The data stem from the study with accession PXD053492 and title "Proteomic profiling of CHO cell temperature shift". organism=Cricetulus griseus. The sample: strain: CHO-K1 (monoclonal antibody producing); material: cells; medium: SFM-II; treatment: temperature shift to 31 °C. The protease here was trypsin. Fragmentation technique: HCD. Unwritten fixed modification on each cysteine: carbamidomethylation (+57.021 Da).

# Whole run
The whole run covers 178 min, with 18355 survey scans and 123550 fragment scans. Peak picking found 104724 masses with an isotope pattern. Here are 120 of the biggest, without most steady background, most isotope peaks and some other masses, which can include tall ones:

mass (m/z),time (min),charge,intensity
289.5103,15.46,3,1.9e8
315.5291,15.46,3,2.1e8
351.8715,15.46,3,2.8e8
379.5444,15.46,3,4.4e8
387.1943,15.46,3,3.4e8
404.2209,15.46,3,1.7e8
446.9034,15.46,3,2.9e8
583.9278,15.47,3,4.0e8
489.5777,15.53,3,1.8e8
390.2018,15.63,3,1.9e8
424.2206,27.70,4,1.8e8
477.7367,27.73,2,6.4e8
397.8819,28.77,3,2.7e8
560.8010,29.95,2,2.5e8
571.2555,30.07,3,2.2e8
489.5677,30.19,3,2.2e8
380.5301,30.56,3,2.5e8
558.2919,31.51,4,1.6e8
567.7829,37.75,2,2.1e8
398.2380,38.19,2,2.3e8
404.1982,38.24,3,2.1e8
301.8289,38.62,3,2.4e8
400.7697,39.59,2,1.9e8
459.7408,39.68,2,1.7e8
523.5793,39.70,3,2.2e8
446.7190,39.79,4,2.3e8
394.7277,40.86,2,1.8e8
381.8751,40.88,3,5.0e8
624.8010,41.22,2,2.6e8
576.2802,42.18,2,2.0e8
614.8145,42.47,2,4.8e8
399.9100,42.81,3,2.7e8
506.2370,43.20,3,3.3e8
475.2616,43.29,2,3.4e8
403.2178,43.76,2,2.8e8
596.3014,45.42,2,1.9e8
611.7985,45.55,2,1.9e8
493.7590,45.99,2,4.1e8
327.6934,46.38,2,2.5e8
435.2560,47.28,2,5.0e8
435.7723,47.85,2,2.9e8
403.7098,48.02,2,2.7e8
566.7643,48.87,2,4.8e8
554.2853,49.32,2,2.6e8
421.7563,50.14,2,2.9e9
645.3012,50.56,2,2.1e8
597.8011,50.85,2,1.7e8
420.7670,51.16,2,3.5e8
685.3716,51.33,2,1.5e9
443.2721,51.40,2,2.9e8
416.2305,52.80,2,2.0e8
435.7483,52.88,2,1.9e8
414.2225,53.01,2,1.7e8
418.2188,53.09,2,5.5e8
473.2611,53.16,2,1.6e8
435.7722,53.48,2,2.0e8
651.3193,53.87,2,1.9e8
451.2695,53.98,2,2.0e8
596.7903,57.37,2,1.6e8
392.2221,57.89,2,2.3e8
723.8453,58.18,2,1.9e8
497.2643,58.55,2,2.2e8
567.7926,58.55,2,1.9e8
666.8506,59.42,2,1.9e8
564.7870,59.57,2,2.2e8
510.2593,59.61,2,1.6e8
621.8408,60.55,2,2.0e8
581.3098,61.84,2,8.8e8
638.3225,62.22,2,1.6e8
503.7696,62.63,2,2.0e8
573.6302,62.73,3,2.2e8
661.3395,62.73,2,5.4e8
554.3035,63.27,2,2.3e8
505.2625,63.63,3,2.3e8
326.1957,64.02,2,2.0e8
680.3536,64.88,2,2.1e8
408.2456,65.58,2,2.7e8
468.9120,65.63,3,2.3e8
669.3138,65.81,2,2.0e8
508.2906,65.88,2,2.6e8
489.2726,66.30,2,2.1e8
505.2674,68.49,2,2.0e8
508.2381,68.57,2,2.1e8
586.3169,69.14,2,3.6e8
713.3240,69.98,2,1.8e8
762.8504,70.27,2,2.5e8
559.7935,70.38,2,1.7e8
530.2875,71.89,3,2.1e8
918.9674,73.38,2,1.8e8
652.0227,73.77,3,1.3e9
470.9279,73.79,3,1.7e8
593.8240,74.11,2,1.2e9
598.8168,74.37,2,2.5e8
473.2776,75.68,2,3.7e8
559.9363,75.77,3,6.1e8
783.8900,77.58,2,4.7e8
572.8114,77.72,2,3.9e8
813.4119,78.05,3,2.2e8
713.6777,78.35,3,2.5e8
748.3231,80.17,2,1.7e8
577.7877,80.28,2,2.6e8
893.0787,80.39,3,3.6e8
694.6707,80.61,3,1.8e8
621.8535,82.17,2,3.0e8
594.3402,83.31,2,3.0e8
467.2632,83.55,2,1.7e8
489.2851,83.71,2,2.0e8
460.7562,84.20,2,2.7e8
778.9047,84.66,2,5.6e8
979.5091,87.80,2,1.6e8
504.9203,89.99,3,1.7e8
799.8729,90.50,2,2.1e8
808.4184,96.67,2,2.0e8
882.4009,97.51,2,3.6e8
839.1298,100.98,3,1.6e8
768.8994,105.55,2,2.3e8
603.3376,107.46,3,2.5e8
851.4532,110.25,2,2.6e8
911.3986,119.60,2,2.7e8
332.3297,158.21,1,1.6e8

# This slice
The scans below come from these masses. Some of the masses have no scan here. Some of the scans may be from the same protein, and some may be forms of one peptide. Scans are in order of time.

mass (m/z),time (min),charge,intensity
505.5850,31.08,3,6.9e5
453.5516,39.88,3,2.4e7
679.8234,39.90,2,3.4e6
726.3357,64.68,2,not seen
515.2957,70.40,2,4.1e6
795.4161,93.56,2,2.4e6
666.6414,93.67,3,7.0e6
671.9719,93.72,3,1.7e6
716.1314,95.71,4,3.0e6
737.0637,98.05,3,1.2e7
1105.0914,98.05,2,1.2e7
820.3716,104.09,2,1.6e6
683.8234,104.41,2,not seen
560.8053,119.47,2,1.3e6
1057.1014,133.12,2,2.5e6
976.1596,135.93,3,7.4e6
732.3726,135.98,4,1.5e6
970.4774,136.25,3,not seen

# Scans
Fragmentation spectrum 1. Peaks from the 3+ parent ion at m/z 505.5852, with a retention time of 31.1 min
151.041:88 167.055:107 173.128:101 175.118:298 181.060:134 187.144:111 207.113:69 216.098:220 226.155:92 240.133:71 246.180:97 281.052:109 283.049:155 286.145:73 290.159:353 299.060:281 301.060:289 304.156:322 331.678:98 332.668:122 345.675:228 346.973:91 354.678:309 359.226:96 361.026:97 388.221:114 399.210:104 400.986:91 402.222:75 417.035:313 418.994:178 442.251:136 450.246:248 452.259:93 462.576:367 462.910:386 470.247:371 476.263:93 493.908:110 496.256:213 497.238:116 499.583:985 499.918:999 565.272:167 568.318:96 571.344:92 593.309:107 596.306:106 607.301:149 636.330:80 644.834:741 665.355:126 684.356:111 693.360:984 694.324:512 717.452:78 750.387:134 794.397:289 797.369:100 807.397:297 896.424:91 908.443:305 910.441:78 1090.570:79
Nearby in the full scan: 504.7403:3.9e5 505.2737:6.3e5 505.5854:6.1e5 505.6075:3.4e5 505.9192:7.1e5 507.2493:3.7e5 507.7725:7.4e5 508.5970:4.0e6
Labelled peaks: 175.118 is y_1+ | 304.156 is b_5++ | 345.675 is b_6-H2O++ | 354.678 is b_6++ | 399.210 is b_3+ | 442.251 is a_4+ | 450.246 is y_3+ | 470.247 is b_4+ | 499.583 is parent-H2O+++ | 499.918 is parent-H2O+++ isotope | 565.272 is y_4+ | 607.301 is b_5+ | 807.397 is y_6+ | 908.443 is y_7+
Plausible peptides: {"RNQAHTLEDFQR": 0.99}
From: 3-hydroxyacyl-CoA dehydrogenase type-2 (Hsd17b10, G3H7U0)

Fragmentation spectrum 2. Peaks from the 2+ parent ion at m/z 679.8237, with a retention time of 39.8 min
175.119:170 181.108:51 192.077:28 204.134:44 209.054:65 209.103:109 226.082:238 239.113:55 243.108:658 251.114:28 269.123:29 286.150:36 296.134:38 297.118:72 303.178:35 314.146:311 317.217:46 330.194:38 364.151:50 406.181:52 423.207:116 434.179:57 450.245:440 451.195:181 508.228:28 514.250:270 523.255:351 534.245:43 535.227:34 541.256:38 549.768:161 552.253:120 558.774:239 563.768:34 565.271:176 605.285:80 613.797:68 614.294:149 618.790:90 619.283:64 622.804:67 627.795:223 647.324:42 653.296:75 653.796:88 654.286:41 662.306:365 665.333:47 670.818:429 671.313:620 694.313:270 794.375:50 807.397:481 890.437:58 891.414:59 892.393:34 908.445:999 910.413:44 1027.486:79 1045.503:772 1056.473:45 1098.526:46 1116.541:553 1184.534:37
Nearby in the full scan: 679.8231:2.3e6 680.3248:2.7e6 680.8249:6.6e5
Against scan 1, the neutral mass is about 156.10 Da lighter. The peaks in common include that scan's y_1+, y_3+, y_4+, y_6+ and y_7+. Moved by the same mass: scan 1's b_3+ to 243.108 (b_2+ here), b_4+ to 314.146 (b_3+ here).
Labelled peaks: 175.119 is y_1+ | 181.108 is int(AH-CO) | 209.103 is int(AH) | 226.082 is b_2-NH3+ | 239.113 is int(HT) | 243.108 is b_2+ | 286.150 is a_3+ | 296.134 is b_3-H2O+ | 297.118 is b_3-NH3+ | 303.178 is y_2+ | 314.146 is b_3+ | 434.179 is b_4-NH3+ | 450.245 is y_3+ | 514.250 is y_8-H2O++ | 523.255 is y_8++ | 534.245 is b_5-H2O+ | 535.227 is b_5-NH3+ | 549.768 is y_9-H2O++ | 552.253 is b_5+ | 558.774 is y_9++ | 565.271 is y_4+ | 613.797 is y_10-H2O++ | 614.294 is y_10-NH3++ | 622.804 is y_10++ | 647.324 is b_6-H2O+ | 665.333 is b_6+ | 670.818 is parent-H2O++ | 671.313 is parent-NH3++ | 694.313 is y_5+ | 794.375 is b_7+ | 807.397 is y_6+ | 890.437 is y_7-H2O+ | 891.414 is y_7-NH3+ | 908.445 is y_7+ | 1027.486 is y_8-H2O+ | 1045.503 is y_8+ | 1056.473 is b_9+ | 1098.526 is y_9-H2O+ | 1116.541 is y_9+ | 1184.534 is b_10+
Plausible peptides: {"NQAHTLEDFQR": 0.99}
From: 3-hydroxyacyl-CoA dehydrogenase type-2 (Hsd17b10, G3H7U0)

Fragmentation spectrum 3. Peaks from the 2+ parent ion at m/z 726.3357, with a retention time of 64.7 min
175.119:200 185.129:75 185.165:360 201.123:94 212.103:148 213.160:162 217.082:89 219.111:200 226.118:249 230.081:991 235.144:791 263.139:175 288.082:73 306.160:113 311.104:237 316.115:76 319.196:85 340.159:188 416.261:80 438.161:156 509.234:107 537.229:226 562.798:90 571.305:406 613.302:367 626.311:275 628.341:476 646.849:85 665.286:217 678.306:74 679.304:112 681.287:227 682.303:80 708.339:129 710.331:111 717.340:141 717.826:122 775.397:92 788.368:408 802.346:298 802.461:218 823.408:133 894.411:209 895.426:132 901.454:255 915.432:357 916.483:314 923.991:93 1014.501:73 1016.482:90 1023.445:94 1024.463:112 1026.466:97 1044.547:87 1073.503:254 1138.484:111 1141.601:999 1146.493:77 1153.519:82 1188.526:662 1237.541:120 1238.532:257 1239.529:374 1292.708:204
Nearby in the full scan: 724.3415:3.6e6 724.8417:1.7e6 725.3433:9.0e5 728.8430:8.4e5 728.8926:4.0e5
Labelled peaks: 175.119 is y_1+ | 306.160 is y_2+ | 438.161 is b_4+ | 509.234 is b_9++ | 537.229 is b_5+ | 613.302 is y_10++ | 665.286 is y_5+ | 717.826 is parent-NH3++ | 802.346 is y_6+ | 915.432 is y_7+ | 1014.501 is y_8+ | 1146.493 is b_10+
Plausible peptides: {"[-17.0265]-QDPNVLHTEEMR": 0.90}
From: Hsc70-interacting protein (St13, A0A8C2MK02)
Probable second peptide in the scan: YVDGDLCPDQIR, 2+, precursor 725.83. Ions: 263.139 is b_2+ | 416.261 is y_3+ | 628.341 is y_5+ | 788.368 is y_6+ | 901.454 is y_7+ | 1016.482 is y_8+ | 1073.503 is y_9+ | 1188.526 is y_10+

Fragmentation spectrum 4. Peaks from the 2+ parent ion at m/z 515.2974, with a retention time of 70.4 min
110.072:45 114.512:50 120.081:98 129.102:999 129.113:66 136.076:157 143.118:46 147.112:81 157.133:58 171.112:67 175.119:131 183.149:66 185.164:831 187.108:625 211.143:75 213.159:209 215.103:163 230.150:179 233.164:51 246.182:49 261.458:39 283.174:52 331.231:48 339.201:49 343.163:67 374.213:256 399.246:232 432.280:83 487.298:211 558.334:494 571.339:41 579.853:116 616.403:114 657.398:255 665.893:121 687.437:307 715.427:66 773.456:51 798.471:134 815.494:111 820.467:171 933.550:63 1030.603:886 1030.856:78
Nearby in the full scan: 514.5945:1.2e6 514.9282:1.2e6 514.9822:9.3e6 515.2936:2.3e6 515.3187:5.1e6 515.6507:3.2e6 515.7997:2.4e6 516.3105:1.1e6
Labelled peaks: 129.102 is y_1-H2O+ | 147.112 is y_1+ | 187.108 is a_2+ | 215.103 is b_2+ | 331.231 is y_3+ | 343.163 is b_3+ | 399.246 is y_8-H2O++ | 432.280 is y_4+ | 616.403 is y_6+ | 687.437 is y_7+ | 798.471 is y_8-NH3+ | 815.494 is y_8+
Plausible peptides: {"DVQAALTLAK": 0.99}
From: 3-hydroxyacyl-CoA dehydrogenase type-2 (Hsd17b10, G3H7U0)

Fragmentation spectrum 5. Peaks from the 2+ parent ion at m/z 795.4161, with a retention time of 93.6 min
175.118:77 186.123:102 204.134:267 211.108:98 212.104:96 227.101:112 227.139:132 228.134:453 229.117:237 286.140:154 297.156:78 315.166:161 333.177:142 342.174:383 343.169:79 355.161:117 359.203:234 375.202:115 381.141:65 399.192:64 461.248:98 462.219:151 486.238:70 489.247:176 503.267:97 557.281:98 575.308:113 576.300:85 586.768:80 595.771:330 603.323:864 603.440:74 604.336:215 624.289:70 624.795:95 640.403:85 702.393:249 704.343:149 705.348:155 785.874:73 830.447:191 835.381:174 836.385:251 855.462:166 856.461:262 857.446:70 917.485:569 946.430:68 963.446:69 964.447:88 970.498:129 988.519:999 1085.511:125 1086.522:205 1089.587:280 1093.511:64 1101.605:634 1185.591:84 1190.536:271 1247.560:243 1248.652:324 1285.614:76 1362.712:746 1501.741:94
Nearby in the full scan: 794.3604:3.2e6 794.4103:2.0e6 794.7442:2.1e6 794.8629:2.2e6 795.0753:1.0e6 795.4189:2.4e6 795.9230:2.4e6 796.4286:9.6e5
Labelled peaks: 175.118 is y_1+ | 211.108 is b_2-NH3+ | 228.134 is b_2+ | 297.156 is int(SQV-H2O) | 315.166 is int(SQV) | 342.174 is b_3+ | 359.203 is y_3+ | 375.202 is int(NFL) | 461.248 is a_4+ | 489.247 is b_4+ | 603.323 is y_5+ | 702.393 is y_6+ | 830.447 is y_7+ | 917.485 is y_8+ | 970.498 is b_9-NH3+ | 988.519 is y_9+ | 1101.605 is y_10+ | 1362.712 is y_12+
Plausible peptides: {"VQNFLASQVPFPSR": 0.90}
From: 3-hydroxyacyl-CoA dehydrogenase type-2 (Hsd17b10, G3H7U0)

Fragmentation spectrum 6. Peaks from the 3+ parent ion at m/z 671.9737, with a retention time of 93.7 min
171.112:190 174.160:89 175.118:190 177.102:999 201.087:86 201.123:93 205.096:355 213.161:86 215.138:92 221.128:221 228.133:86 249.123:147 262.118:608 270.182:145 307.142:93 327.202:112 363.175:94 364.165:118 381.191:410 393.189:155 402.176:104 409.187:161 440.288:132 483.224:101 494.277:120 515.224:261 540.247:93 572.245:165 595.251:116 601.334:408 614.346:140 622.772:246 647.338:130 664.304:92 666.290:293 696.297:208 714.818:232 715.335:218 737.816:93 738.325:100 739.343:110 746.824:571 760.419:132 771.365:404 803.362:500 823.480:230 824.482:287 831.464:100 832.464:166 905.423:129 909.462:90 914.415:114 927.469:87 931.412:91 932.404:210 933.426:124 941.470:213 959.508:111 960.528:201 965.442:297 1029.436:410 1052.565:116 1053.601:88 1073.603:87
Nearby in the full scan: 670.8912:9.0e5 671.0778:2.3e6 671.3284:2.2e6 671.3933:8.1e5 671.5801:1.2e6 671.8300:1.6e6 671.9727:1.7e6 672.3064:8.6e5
Labelled peaks: 175.118 is y_1+ | 177.102 is a_2+ | 205.096 is b_2+ | 215.138 is int(IT) | 221.128 is int(TF-CO) | 249.123 is int(TF) | 262.118 is b_3+ | 381.191 is a_4+ | 393.189 is y_3+ | 402.176 is y_7++ | 409.187 is b_4+ | 483.224 is y_9-CH4SO++ | 515.224 is y_9++ | 540.247 is y_10-CH4SO++ | 572.245 is y_10++ | 595.251 is y_5+ | 622.772 is y_11++ | 664.304 is y_12-CH4SO++ | 666.290 is y_6+ | 696.297 is y_12++ | 737.816 is y_13-H2O++ | 738.325 is y_13-NH3++ | 739.343 is y_7-CH4SO+ | 746.824 is y_13++ | 803.362 is y_7+ | 905.423 is y_16++ | 932.404 is y_8+ | 965.442 is y_9-CH4SO+ | 1029.436 is y_9+
Plausible peptides: {"GFGFITFTNPEHASDAM[+15.9949]R": 0.99}
From: RNA-binding protein 3 (H671_xg20663, A0A061HZB0)

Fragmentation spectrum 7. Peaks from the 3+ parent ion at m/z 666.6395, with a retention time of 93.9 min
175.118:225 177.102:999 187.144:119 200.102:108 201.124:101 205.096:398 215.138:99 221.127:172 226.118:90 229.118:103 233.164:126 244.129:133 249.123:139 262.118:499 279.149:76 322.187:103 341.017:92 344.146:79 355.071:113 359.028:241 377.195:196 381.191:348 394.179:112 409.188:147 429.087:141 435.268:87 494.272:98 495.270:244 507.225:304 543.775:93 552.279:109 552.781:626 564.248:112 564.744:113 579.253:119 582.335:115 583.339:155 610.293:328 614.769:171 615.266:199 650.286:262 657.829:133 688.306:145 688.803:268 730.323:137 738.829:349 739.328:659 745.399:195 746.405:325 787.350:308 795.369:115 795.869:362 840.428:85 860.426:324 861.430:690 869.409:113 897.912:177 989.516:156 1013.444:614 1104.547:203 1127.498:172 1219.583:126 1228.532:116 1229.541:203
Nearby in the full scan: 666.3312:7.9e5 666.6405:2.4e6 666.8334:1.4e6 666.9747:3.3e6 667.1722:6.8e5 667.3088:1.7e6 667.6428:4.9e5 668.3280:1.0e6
Compared with scan 6, this peptide measures about 16.00 Da lighter. The peaks in common include scan 6's b_2+, b_3+, b_4+ and y_1+. Shifted by that mass, divided by the ion's charge: scan 6's y_3+ to 377.195, y_5+ to 579.253, y_6+ to 650.286, y_7+ to 787.350, y_7++ to 394.179.
Labelled peaks: 175.118 is y_1+ | 177.102 is a_2+ | 205.096 is b_2+ | 262.118 is b_3+ | 377.195 is y_3+ | 381.191 is a_4+ | 394.179 is y_7++ | 409.188 is b_4+ | 507.225 is y_9++ | 564.248 is y_10++ | 579.253 is y_5+ | 614.769 is y_11++ | 615.266 is y_11++ isotope | 650.286 is y_6+ | 688.306 is y_12++ | 738.829 is y_13++ | 787.350 is y_7+ | 795.369 is y_14++ | 1013.444 is y_9+ | 1228.532 is y_11+
Plausible peptides: {"GFGFITFTNPEHASDAMR": 0.99}
From: RNA-binding protein 3 (H671_xg20663, A0A061HZB0)

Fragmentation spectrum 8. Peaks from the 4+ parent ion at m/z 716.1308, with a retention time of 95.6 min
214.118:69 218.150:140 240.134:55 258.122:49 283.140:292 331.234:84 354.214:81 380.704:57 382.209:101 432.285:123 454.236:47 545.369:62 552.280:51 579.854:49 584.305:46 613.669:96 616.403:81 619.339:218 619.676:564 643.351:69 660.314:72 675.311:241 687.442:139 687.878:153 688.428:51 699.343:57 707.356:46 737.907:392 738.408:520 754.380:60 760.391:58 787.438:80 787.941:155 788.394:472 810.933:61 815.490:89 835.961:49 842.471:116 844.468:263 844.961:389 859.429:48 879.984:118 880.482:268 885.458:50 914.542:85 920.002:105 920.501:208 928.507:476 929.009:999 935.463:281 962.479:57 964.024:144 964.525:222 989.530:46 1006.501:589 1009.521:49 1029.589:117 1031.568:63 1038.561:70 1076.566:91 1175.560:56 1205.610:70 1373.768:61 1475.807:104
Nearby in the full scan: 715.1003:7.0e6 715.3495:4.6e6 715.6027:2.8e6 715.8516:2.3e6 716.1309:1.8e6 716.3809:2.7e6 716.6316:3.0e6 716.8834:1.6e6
Against scan 4, the neutral mass is about 1831.91 Da heavier. Recurring here: scan 4's y_3+, y_4+, y_6+, y_7+ and y_8+.
Labelled peaks: 214.118 is int(NV) | 218.150 is y_2+ | 240.134 is int(APA) | 283.140 is int(PAN) | 331.234 is y_3+ | 382.209 is int(PANV) | 432.285 is y_4+ | 545.369 is y_5+ | 552.280 is b_10++ | 616.403 is y_6+ | 619.339 is y_18+++ | 675.311 is b_6+ | 687.442 is y_7+ | 737.907 is y_14++ | 738.408 is y_14++ isotope | 787.438 is y_15++ | 788.394 is b_7+ | 815.490 is y_8+ | 835.961 is y_16-NH3++ | 844.468 is y_16++ | 879.984 is y_17++ | 920.002 is y_18-NH3++ | 920.501 is y_18-NH3++ isotope | 928.507 is y_18++ | 929.009 is y_18++ isotope | 935.463 is b_8+ | 964.024 is y_19++ | 964.525 is y_19++ isotope | 1006.501 is b_9+ | 1029.589 is y_10+ | 1373.768 is y_13+
Plausible peptides: {"KLGESCLFAPANVTSEKDVQAALTLAK": 0.99}
From: 3-hydroxyacyl-CoA dehydrogenase type-2 (Hsd17b10, G3H7U0)

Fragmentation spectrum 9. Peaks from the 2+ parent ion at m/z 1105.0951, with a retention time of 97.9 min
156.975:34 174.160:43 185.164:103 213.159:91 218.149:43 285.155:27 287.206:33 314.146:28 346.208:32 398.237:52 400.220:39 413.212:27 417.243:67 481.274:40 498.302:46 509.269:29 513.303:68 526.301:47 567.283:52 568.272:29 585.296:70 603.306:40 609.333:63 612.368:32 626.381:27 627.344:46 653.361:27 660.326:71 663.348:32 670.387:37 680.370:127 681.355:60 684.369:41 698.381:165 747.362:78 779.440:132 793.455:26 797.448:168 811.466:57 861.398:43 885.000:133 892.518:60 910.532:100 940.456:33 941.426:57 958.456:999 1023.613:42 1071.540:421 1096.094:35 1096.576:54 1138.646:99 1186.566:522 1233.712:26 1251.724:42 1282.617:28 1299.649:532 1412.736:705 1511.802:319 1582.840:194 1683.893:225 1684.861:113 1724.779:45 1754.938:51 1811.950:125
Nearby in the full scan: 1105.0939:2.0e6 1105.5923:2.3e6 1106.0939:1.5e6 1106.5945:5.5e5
Labelled peaks: 185.164 is a_2+ | 213.159 is b_2+ | 218.149 is y_2+ | 285.155 is int(VGQ) | 314.146 is int(GQGA) | 346.208 is y_3+ | 398.237 is b_4+ | 400.220 is y_4-NH3+ | 417.243 is y_4+ | 498.302 is a_6+ | 509.269 is b_6-NH3+ | 526.301 is b_6+ | 585.296 is y_6-H2O+ | 603.306 is y_6+ | 609.333 is b_7-H2O+ | 627.344 is b_7+ | 660.326 is y_7+ | 670.387 is a_8+ | 680.370 is b_8-H2O+ | 681.355 is b_8-NH3+ | 698.381 is b_8+ | 747.362 is y_8+ | 779.440 is b_9-H2O+ | 797.448 is b_9+ | 861.398 is y_9+ | 892.518 is b_10-H2O+ | 910.532 is b_10+ | 940.456 is y_10-H2O+ | 941.426 is y_10-NH3+ | 958.456 is y_10+ | 1023.613 is b_11+ | 1071.540 is y_11+ | 1096.094 is parent-H2O++ | 1096.576 is parent-NH3++ | 1138.646 is b_12+ | 1186.566 is y_12+ | 1233.712 is b_13-H2O+ | 1251.724 is b_13+ | 1282.617 is y_13-NH3+ | 1299.649 is y_13+ | 1412.736 is y_14+ | 1511.802 is y_15+ | 1582.840 is y_16+ | 1683.893 is y_17+ | 1754.938 is y_18+ | 1811.950 is y_19+
Plausible peptides: {"LVGQGATAVLLDLPNSGGEAQAK": 0.99}
From: 3-hydroxyacyl-CoA dehydrogenase type-2 (Hsd17b10, G3H7U0)

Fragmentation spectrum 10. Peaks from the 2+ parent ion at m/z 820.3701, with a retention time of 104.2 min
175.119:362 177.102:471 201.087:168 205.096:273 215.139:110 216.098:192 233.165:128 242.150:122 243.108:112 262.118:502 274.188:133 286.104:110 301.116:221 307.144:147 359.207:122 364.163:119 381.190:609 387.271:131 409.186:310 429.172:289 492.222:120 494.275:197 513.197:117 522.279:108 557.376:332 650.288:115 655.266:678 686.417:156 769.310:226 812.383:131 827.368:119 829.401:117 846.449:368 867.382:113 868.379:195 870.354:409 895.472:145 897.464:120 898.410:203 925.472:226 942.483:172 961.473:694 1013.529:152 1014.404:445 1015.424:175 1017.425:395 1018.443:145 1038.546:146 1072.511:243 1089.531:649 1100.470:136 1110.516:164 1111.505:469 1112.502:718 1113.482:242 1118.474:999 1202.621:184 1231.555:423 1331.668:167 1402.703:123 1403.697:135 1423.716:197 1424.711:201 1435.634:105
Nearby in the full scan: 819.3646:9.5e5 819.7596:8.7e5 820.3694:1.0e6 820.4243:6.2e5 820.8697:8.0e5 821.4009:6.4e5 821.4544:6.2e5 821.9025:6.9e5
Compared with scan 7, the neutral mass is about 358.17 Da lighter. Recurring here: scan 7's b_2+, b_3+ and b_4+. Shifted by that mass: that scan's y_7+ to 429.172 (y_4+ here), y_9+ to 655.266 (y_6+ here), y_11+ to 870.354 (y_8+ here).
Labelled peaks: 177.102 is a_2+ | 205.096 is b_2+ | 262.118 is b_3+ | 364.163 is int(PEH) | 381.190 is a_4+ | 409.186 is b_4+ | 429.172 is y_4+ | 655.266 is y_6+ | 769.310 is y_7+ | 870.354 is y_8+ | 1017.425 is y_9+ | 1100.470 is y_10-H2O+ | 1118.474 is y_10+ | 1231.555 is y_11+ | 1435.634 is y_13+
Plausible peptides: {"GFGFITFTNPEHASD": 0.99}
From: RNA-binding protein 3 (H671_xg20663, A0A061HZB0)

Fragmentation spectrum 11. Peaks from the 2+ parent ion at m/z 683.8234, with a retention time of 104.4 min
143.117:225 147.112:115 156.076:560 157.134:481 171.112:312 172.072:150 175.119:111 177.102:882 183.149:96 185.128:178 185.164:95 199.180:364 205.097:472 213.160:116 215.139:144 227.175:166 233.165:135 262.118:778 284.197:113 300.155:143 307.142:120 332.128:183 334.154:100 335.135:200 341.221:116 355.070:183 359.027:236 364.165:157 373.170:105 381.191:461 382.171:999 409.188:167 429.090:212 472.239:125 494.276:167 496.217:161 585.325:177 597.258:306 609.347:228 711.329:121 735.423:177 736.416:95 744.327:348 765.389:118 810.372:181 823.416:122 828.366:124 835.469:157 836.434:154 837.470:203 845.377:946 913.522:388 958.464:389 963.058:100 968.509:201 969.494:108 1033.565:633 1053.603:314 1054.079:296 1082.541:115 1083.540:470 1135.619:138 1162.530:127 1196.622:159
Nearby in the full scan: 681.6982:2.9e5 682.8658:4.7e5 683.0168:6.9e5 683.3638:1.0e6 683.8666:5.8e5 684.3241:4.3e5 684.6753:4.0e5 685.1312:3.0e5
Compared with scan 10, the neutral mass is about 273.09 Da lighter. The peaks in common include that scan's b_2+, b_3+ and b_4+. Moved by the same mass: scan 10's y_4+ to 156.076 (y_1+ here), y_6+ to 382.171 (y_3+ here), y_7+ to 496.217 (y_4+ here), y_8+ to 597.258 (y_5+ here), y_9+ to 744.327 (y_6+ here).
Labelled peaks: 156.076 is y_1+ | 177.102 is a_2+ | 205.097 is b_2+ | 215.139 is int(IT) | 262.118 is b_3+ | 364.165 is y_3-H2O+ | 381.191 is a_4+ | 382.171 is y_3+ | 409.188 is b_4+ | 496.217 is y_4+ | 597.258 is y_5+ | 744.327 is y_6+ | 828.366 is y_7-NH3+ | 845.377 is y_7+ | 958.464 is y_8+ | 1082.541 is b_10+ | 1162.530 is y_10+
Plausible peptides: {"GFGFITFTNPEH": 0.99}
From: RNA-binding protein 3 (H671_xg20663, A0A061HZB0)

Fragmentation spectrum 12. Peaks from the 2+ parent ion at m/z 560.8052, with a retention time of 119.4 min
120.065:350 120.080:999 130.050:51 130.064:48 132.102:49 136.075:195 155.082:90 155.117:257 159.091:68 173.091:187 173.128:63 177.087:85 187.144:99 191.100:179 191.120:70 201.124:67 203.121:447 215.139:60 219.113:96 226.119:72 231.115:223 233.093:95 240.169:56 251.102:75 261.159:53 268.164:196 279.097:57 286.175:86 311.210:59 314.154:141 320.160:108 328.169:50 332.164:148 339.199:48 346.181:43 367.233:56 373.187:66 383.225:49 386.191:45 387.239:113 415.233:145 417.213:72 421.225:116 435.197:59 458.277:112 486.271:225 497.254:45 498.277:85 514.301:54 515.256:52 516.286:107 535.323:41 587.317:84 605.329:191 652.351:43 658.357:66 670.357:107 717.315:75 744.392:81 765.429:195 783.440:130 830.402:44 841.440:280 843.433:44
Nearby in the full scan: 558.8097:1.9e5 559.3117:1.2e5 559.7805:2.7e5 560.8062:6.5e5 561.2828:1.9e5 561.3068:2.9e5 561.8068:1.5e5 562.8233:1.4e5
Labelled peaks: 120.065 is y_1+ | 120.080 is immonium F | 155.082 is int(PG) | 173.091 is y_2-H2O+ | 187.144 is int(TI-CO) | 191.100 is y_2+ | 203.121 is a_2+ | 215.139 is int(TI) | 219.113 is int(FA) | 226.119 is int(APG) | 231.115 is b_2+ | 233.093 is int(MT) | 261.159 is int(LF) | 268.164 is int(PGL) | 286.175 is int(TIA) | 314.154 is b_3-H2O+ | 320.160 is y_3-H2O+ | 328.169 is int(MTI-H2O) | 332.164 is b_3+ | 346.181 is int(MTI) | 383.225 is int(TIAP) | 415.233 is int(PGLF) | 417.213 is int(MTIA) | 486.271 is int(PGLFA) | 498.277 is b_5-H2O+ | 516.286 is b_5+ | 587.317 is y_6-H2O+ | 605.329 is y_6+ | 652.351 is b_7-H2O+ | 658.357 is y_7-H2O+ | 670.357 is b_7+ | 765.429 is b_8-H2O+ | 783.440 is b_8+
Plausible peptides: {"VMTIAPGLFAT": 0.99}
From: 3-hydroxyacyl-CoA dehydrogenase type-2 (Hsd17b10, G3H7U0)

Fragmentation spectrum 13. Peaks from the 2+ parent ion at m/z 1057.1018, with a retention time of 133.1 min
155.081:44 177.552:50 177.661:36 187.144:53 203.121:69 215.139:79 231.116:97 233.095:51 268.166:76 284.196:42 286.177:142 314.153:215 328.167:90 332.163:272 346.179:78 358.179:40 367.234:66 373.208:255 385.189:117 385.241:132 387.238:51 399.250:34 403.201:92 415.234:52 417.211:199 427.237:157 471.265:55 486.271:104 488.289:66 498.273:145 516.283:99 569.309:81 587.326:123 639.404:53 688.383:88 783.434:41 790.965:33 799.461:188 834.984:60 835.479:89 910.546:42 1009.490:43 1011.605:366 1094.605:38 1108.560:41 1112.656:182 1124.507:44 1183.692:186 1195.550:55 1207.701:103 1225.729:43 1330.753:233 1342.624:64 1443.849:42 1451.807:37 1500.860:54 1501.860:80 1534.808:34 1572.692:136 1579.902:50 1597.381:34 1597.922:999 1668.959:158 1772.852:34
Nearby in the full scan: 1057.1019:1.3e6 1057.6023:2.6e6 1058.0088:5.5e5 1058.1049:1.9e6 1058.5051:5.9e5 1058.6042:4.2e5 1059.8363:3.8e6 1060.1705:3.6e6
Against scan 12, this peptide measures about 992.59 Da heavier. Recurring here: that scan's b_2+, b_3+, b_5+ and b_8+. Moved by the same mass: that scan's y_1+ to 1112.656 (y_10+ here), y_2+ to 1183.692 (y_11+ here), y_6+ to 1597.922 (y_15+ here).
Labelled peaks: 155.081 is int(PG) | 187.144 is int(TI-CO) | 203.121 is a_2+ | 215.139 is int(TI) | 231.116 is b_2+ | 233.095 is int(MT) | 268.166 is int(PGL) | 286.177 is int(TIA) | 314.153 is b_3-H2O+ | 328.167 is int(MTI-H2O) | 332.163 is b_3+ | 346.179 is int(MTI) | 373.208 is y_3+ | 415.234 is int(PGLF) | 417.211 is int(FATP) | 427.237 is b_4-H2O+ | 486.271 is int(PGLFA) | 488.289 is a_5+ | 498.273 is b_5-H2O+ | 516.283 is b_5+ | 639.404 is int(PLLTTL) | 688.383 is y_6+ | 783.434 is b_8+ | 799.461 is y_15++ | 834.984 is y_16++ | 835.479 is y_16++ isotope | 1011.605 is y_9+ | 1112.656 is y_10+ | 1183.692 is y_11+ | 1330.753 is y_12+ | 1443.849 is y_13+ | 1500.860 is y_14+ | 1501.860 is y_14+ isotope | 1579.902 is y_15-H2O+ | 1597.922 is y_15+ | 1668.959 is y_16+
Plausible peptides: {"VMTIAPGLFATPLLTTLPEK": 0.99}
From: 3-hydroxyacyl-CoA dehydrogenase type-2 (Hsd17b10, G3H7U0)
Probable second peptide in the scan: AGTLSITEFADMLSGNAGGFR, 2+, precursor 1058.01. Ions: 1009.490 is y_10+ | 1124.507 is y_11+ | 1195.550 is y_12+ | 1342.624 is y_13+

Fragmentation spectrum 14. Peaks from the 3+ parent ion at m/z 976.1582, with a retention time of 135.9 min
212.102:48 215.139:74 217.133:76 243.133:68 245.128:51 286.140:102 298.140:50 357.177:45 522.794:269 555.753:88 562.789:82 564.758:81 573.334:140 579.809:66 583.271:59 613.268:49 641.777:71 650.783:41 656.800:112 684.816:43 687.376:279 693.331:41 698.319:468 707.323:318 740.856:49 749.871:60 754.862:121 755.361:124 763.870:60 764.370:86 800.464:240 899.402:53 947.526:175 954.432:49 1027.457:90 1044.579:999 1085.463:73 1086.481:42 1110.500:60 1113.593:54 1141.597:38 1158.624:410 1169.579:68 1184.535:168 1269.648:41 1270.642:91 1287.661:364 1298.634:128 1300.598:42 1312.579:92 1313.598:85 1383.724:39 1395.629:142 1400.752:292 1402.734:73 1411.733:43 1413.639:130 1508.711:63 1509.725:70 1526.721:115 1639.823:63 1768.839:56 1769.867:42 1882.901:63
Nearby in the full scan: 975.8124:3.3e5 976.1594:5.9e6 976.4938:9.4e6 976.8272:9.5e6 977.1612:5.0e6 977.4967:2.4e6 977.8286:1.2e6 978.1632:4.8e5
Labelled peaks: 212.102 is int(NP) | 215.139 is int(TI) | 217.133 is int(PF-CO) | 243.133 is int(IE) | 245.128 is int(PF) | 286.140 is b_3+ | 298.140 is int(PAE) | 357.177 is int(IEN) | 522.794 is y_9++ | 573.334 is y_5+ | 579.809 is y_10++ | 583.271 is b_6+ | 656.800 is b_12++ | 687.376 is y_6+ | 698.319 is b_13-H2O++ | 707.323 is b_13++ | 754.862 is b_14-H2O++ | 755.361 is b_14-NH3++ | 763.870 is b_14++ | 764.370 is b_14++ isotope | 800.464 is y_7+ | 947.526 is y_8+ | 954.432 is b_9+ | 1044.579 is y_9+ | 1085.463 is b_10+ | 1141.597 is y_10-NH3+ | 1158.624 is y_10+ | 1184.535 is b_11+ | 1269.648 is y_11-H2O+ | 1270.642 is y_11-NH3+ | 1287.661 is y_11+ | 1312.579 is b_12+ | 1383.724 is y_12-NH3+ | 1395.629 is b_13-H2O+ | 1400.752 is y_12+ | 1413.639 is b_13+ | 1508.711 is b_14-H2O+ | 1509.725 is b_14-H2O+ isotope | 1526.721 is b_14+ | 1639.823 is b_15+ | 1768.839 is b_16+ | 1882.901 is b_17+
Plausible peptides: {"LGDPAEYAHMVQTIIENPFLNGEVIR": 0.99}
From: 3-hydroxyacyl-CoA dehydrogenase type-2 (Hsd17b10, G3H7U0)

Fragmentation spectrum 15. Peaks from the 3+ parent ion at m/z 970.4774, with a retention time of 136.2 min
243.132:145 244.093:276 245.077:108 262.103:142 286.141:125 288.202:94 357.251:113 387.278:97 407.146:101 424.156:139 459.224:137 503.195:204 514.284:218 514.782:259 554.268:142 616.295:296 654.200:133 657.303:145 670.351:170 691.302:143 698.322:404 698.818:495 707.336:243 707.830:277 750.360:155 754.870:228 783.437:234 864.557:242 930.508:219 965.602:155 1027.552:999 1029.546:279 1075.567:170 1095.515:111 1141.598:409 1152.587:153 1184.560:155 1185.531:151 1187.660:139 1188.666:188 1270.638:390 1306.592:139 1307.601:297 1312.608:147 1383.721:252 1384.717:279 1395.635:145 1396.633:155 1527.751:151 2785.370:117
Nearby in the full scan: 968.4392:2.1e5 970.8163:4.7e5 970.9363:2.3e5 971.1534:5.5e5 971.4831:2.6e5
Labelled peaks: 243.132 is int(IE) | 244.093 is int(EN) | 286.141 is b_3+ | 288.202 is y_2+ | 387.278 is y_3+ | 514.284 is y_9++ | 514.782 is y_9++ isotope | 670.351 is y_6+ | 698.322 is b_13-H2O++ | 698.818 is b_13-NH3++ | 707.336 is b_13++ | 754.870 is b_14-H2O++ | 783.437 is y_7+ | 930.508 is y_8+ | 1027.552 is y_9+ | 1141.598 is y_10+ | 1184.560 is b_11+ | 1270.638 is y_11+ | 1312.608 is b_12+ | 1383.721 is y_12+ | 1384.717 is y_12+ isotope | 1395.635 is b_13-H2O+ | 1396.633 is b_13-NH3+
Plausible peptides: {"LGDPAEYAHMVQTIIENPFLN[-17.0265]GEVIR": 0.40}
From: 3-hydroxyacyl-CoA dehydrogenase type-2 (Hsd17b10, G3H7U0), if the peptide is right

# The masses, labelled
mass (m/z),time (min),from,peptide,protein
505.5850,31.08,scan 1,RNQAHTLEDFQR,Hsd17b10
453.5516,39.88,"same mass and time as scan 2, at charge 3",NQAHTLEDFQR,Hsd17b10
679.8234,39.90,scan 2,NQAHTLEDFQR,Hsd17b10
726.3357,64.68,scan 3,[-17.0265]-QDPNVLHTEEMR,St13
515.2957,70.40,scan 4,DVQAALTLAK,Hsd17b10
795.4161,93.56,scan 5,VQNFLASQVPFPSR,Hsd17b10
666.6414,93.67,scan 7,GFGFITFTNPEHASDAMR,RNA-binding protein 3 (A0A061HZB0)
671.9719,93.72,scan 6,GFGFITFTNPEHASDAM[+15.9949]R,RNA-binding protein 3 (A0A061HZB0)
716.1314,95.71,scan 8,KLGESCLFAPANVTSEKDVQAALTLAK,Hsd17b10
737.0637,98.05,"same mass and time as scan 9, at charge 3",LVGQGATAVLLDLPNSGGEAQAK,Hsd17b10
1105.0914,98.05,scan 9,LVGQGATAVLLDLPNSGGEAQAK,Hsd17b10
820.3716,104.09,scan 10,GFGFITFTNPEHASD,RNA-binding protein 3 (A0A061HZB0)
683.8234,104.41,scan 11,GFGFITFTNPEH,RNA-binding protein 3 (A0A061HZB0)
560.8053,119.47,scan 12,VMTIAPGLFAT,Hsd17b10
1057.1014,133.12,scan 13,VMTIAPGLFATPLLTTLPEK,Hsd17b10
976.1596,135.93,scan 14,LGDPAEYAHMVQTIIENPFLNGEVIR,Hsd17b10
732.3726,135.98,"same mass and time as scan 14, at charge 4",LGDPAEYAHMVQTIIENPFLNGEVIR,Hsd17b10
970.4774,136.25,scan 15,LGDPAEYAHMVQTIIENPFLN[-17.0265]GEVIR (only a guess),"Hsd17b10, if the peptide is right"

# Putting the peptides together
- Scans 1, 2, 4, 5, 8, 9, 12, 13 and 14: 9 peptides of 3-hydroxyacyl-CoA dehydrogenase type-2 (Hsd17b10, G3H7U0). These scans cover residues 30-79, 105-116 and 193-252 of its 261 residues. Scan 15 may belong here too.
- Scans 6, 7, 10 and 11: 3 peptides of RNA-binding protein 3 (H671_xg20663, A0A061HZB0). These scans cover residues 48-65 of its 155 residues.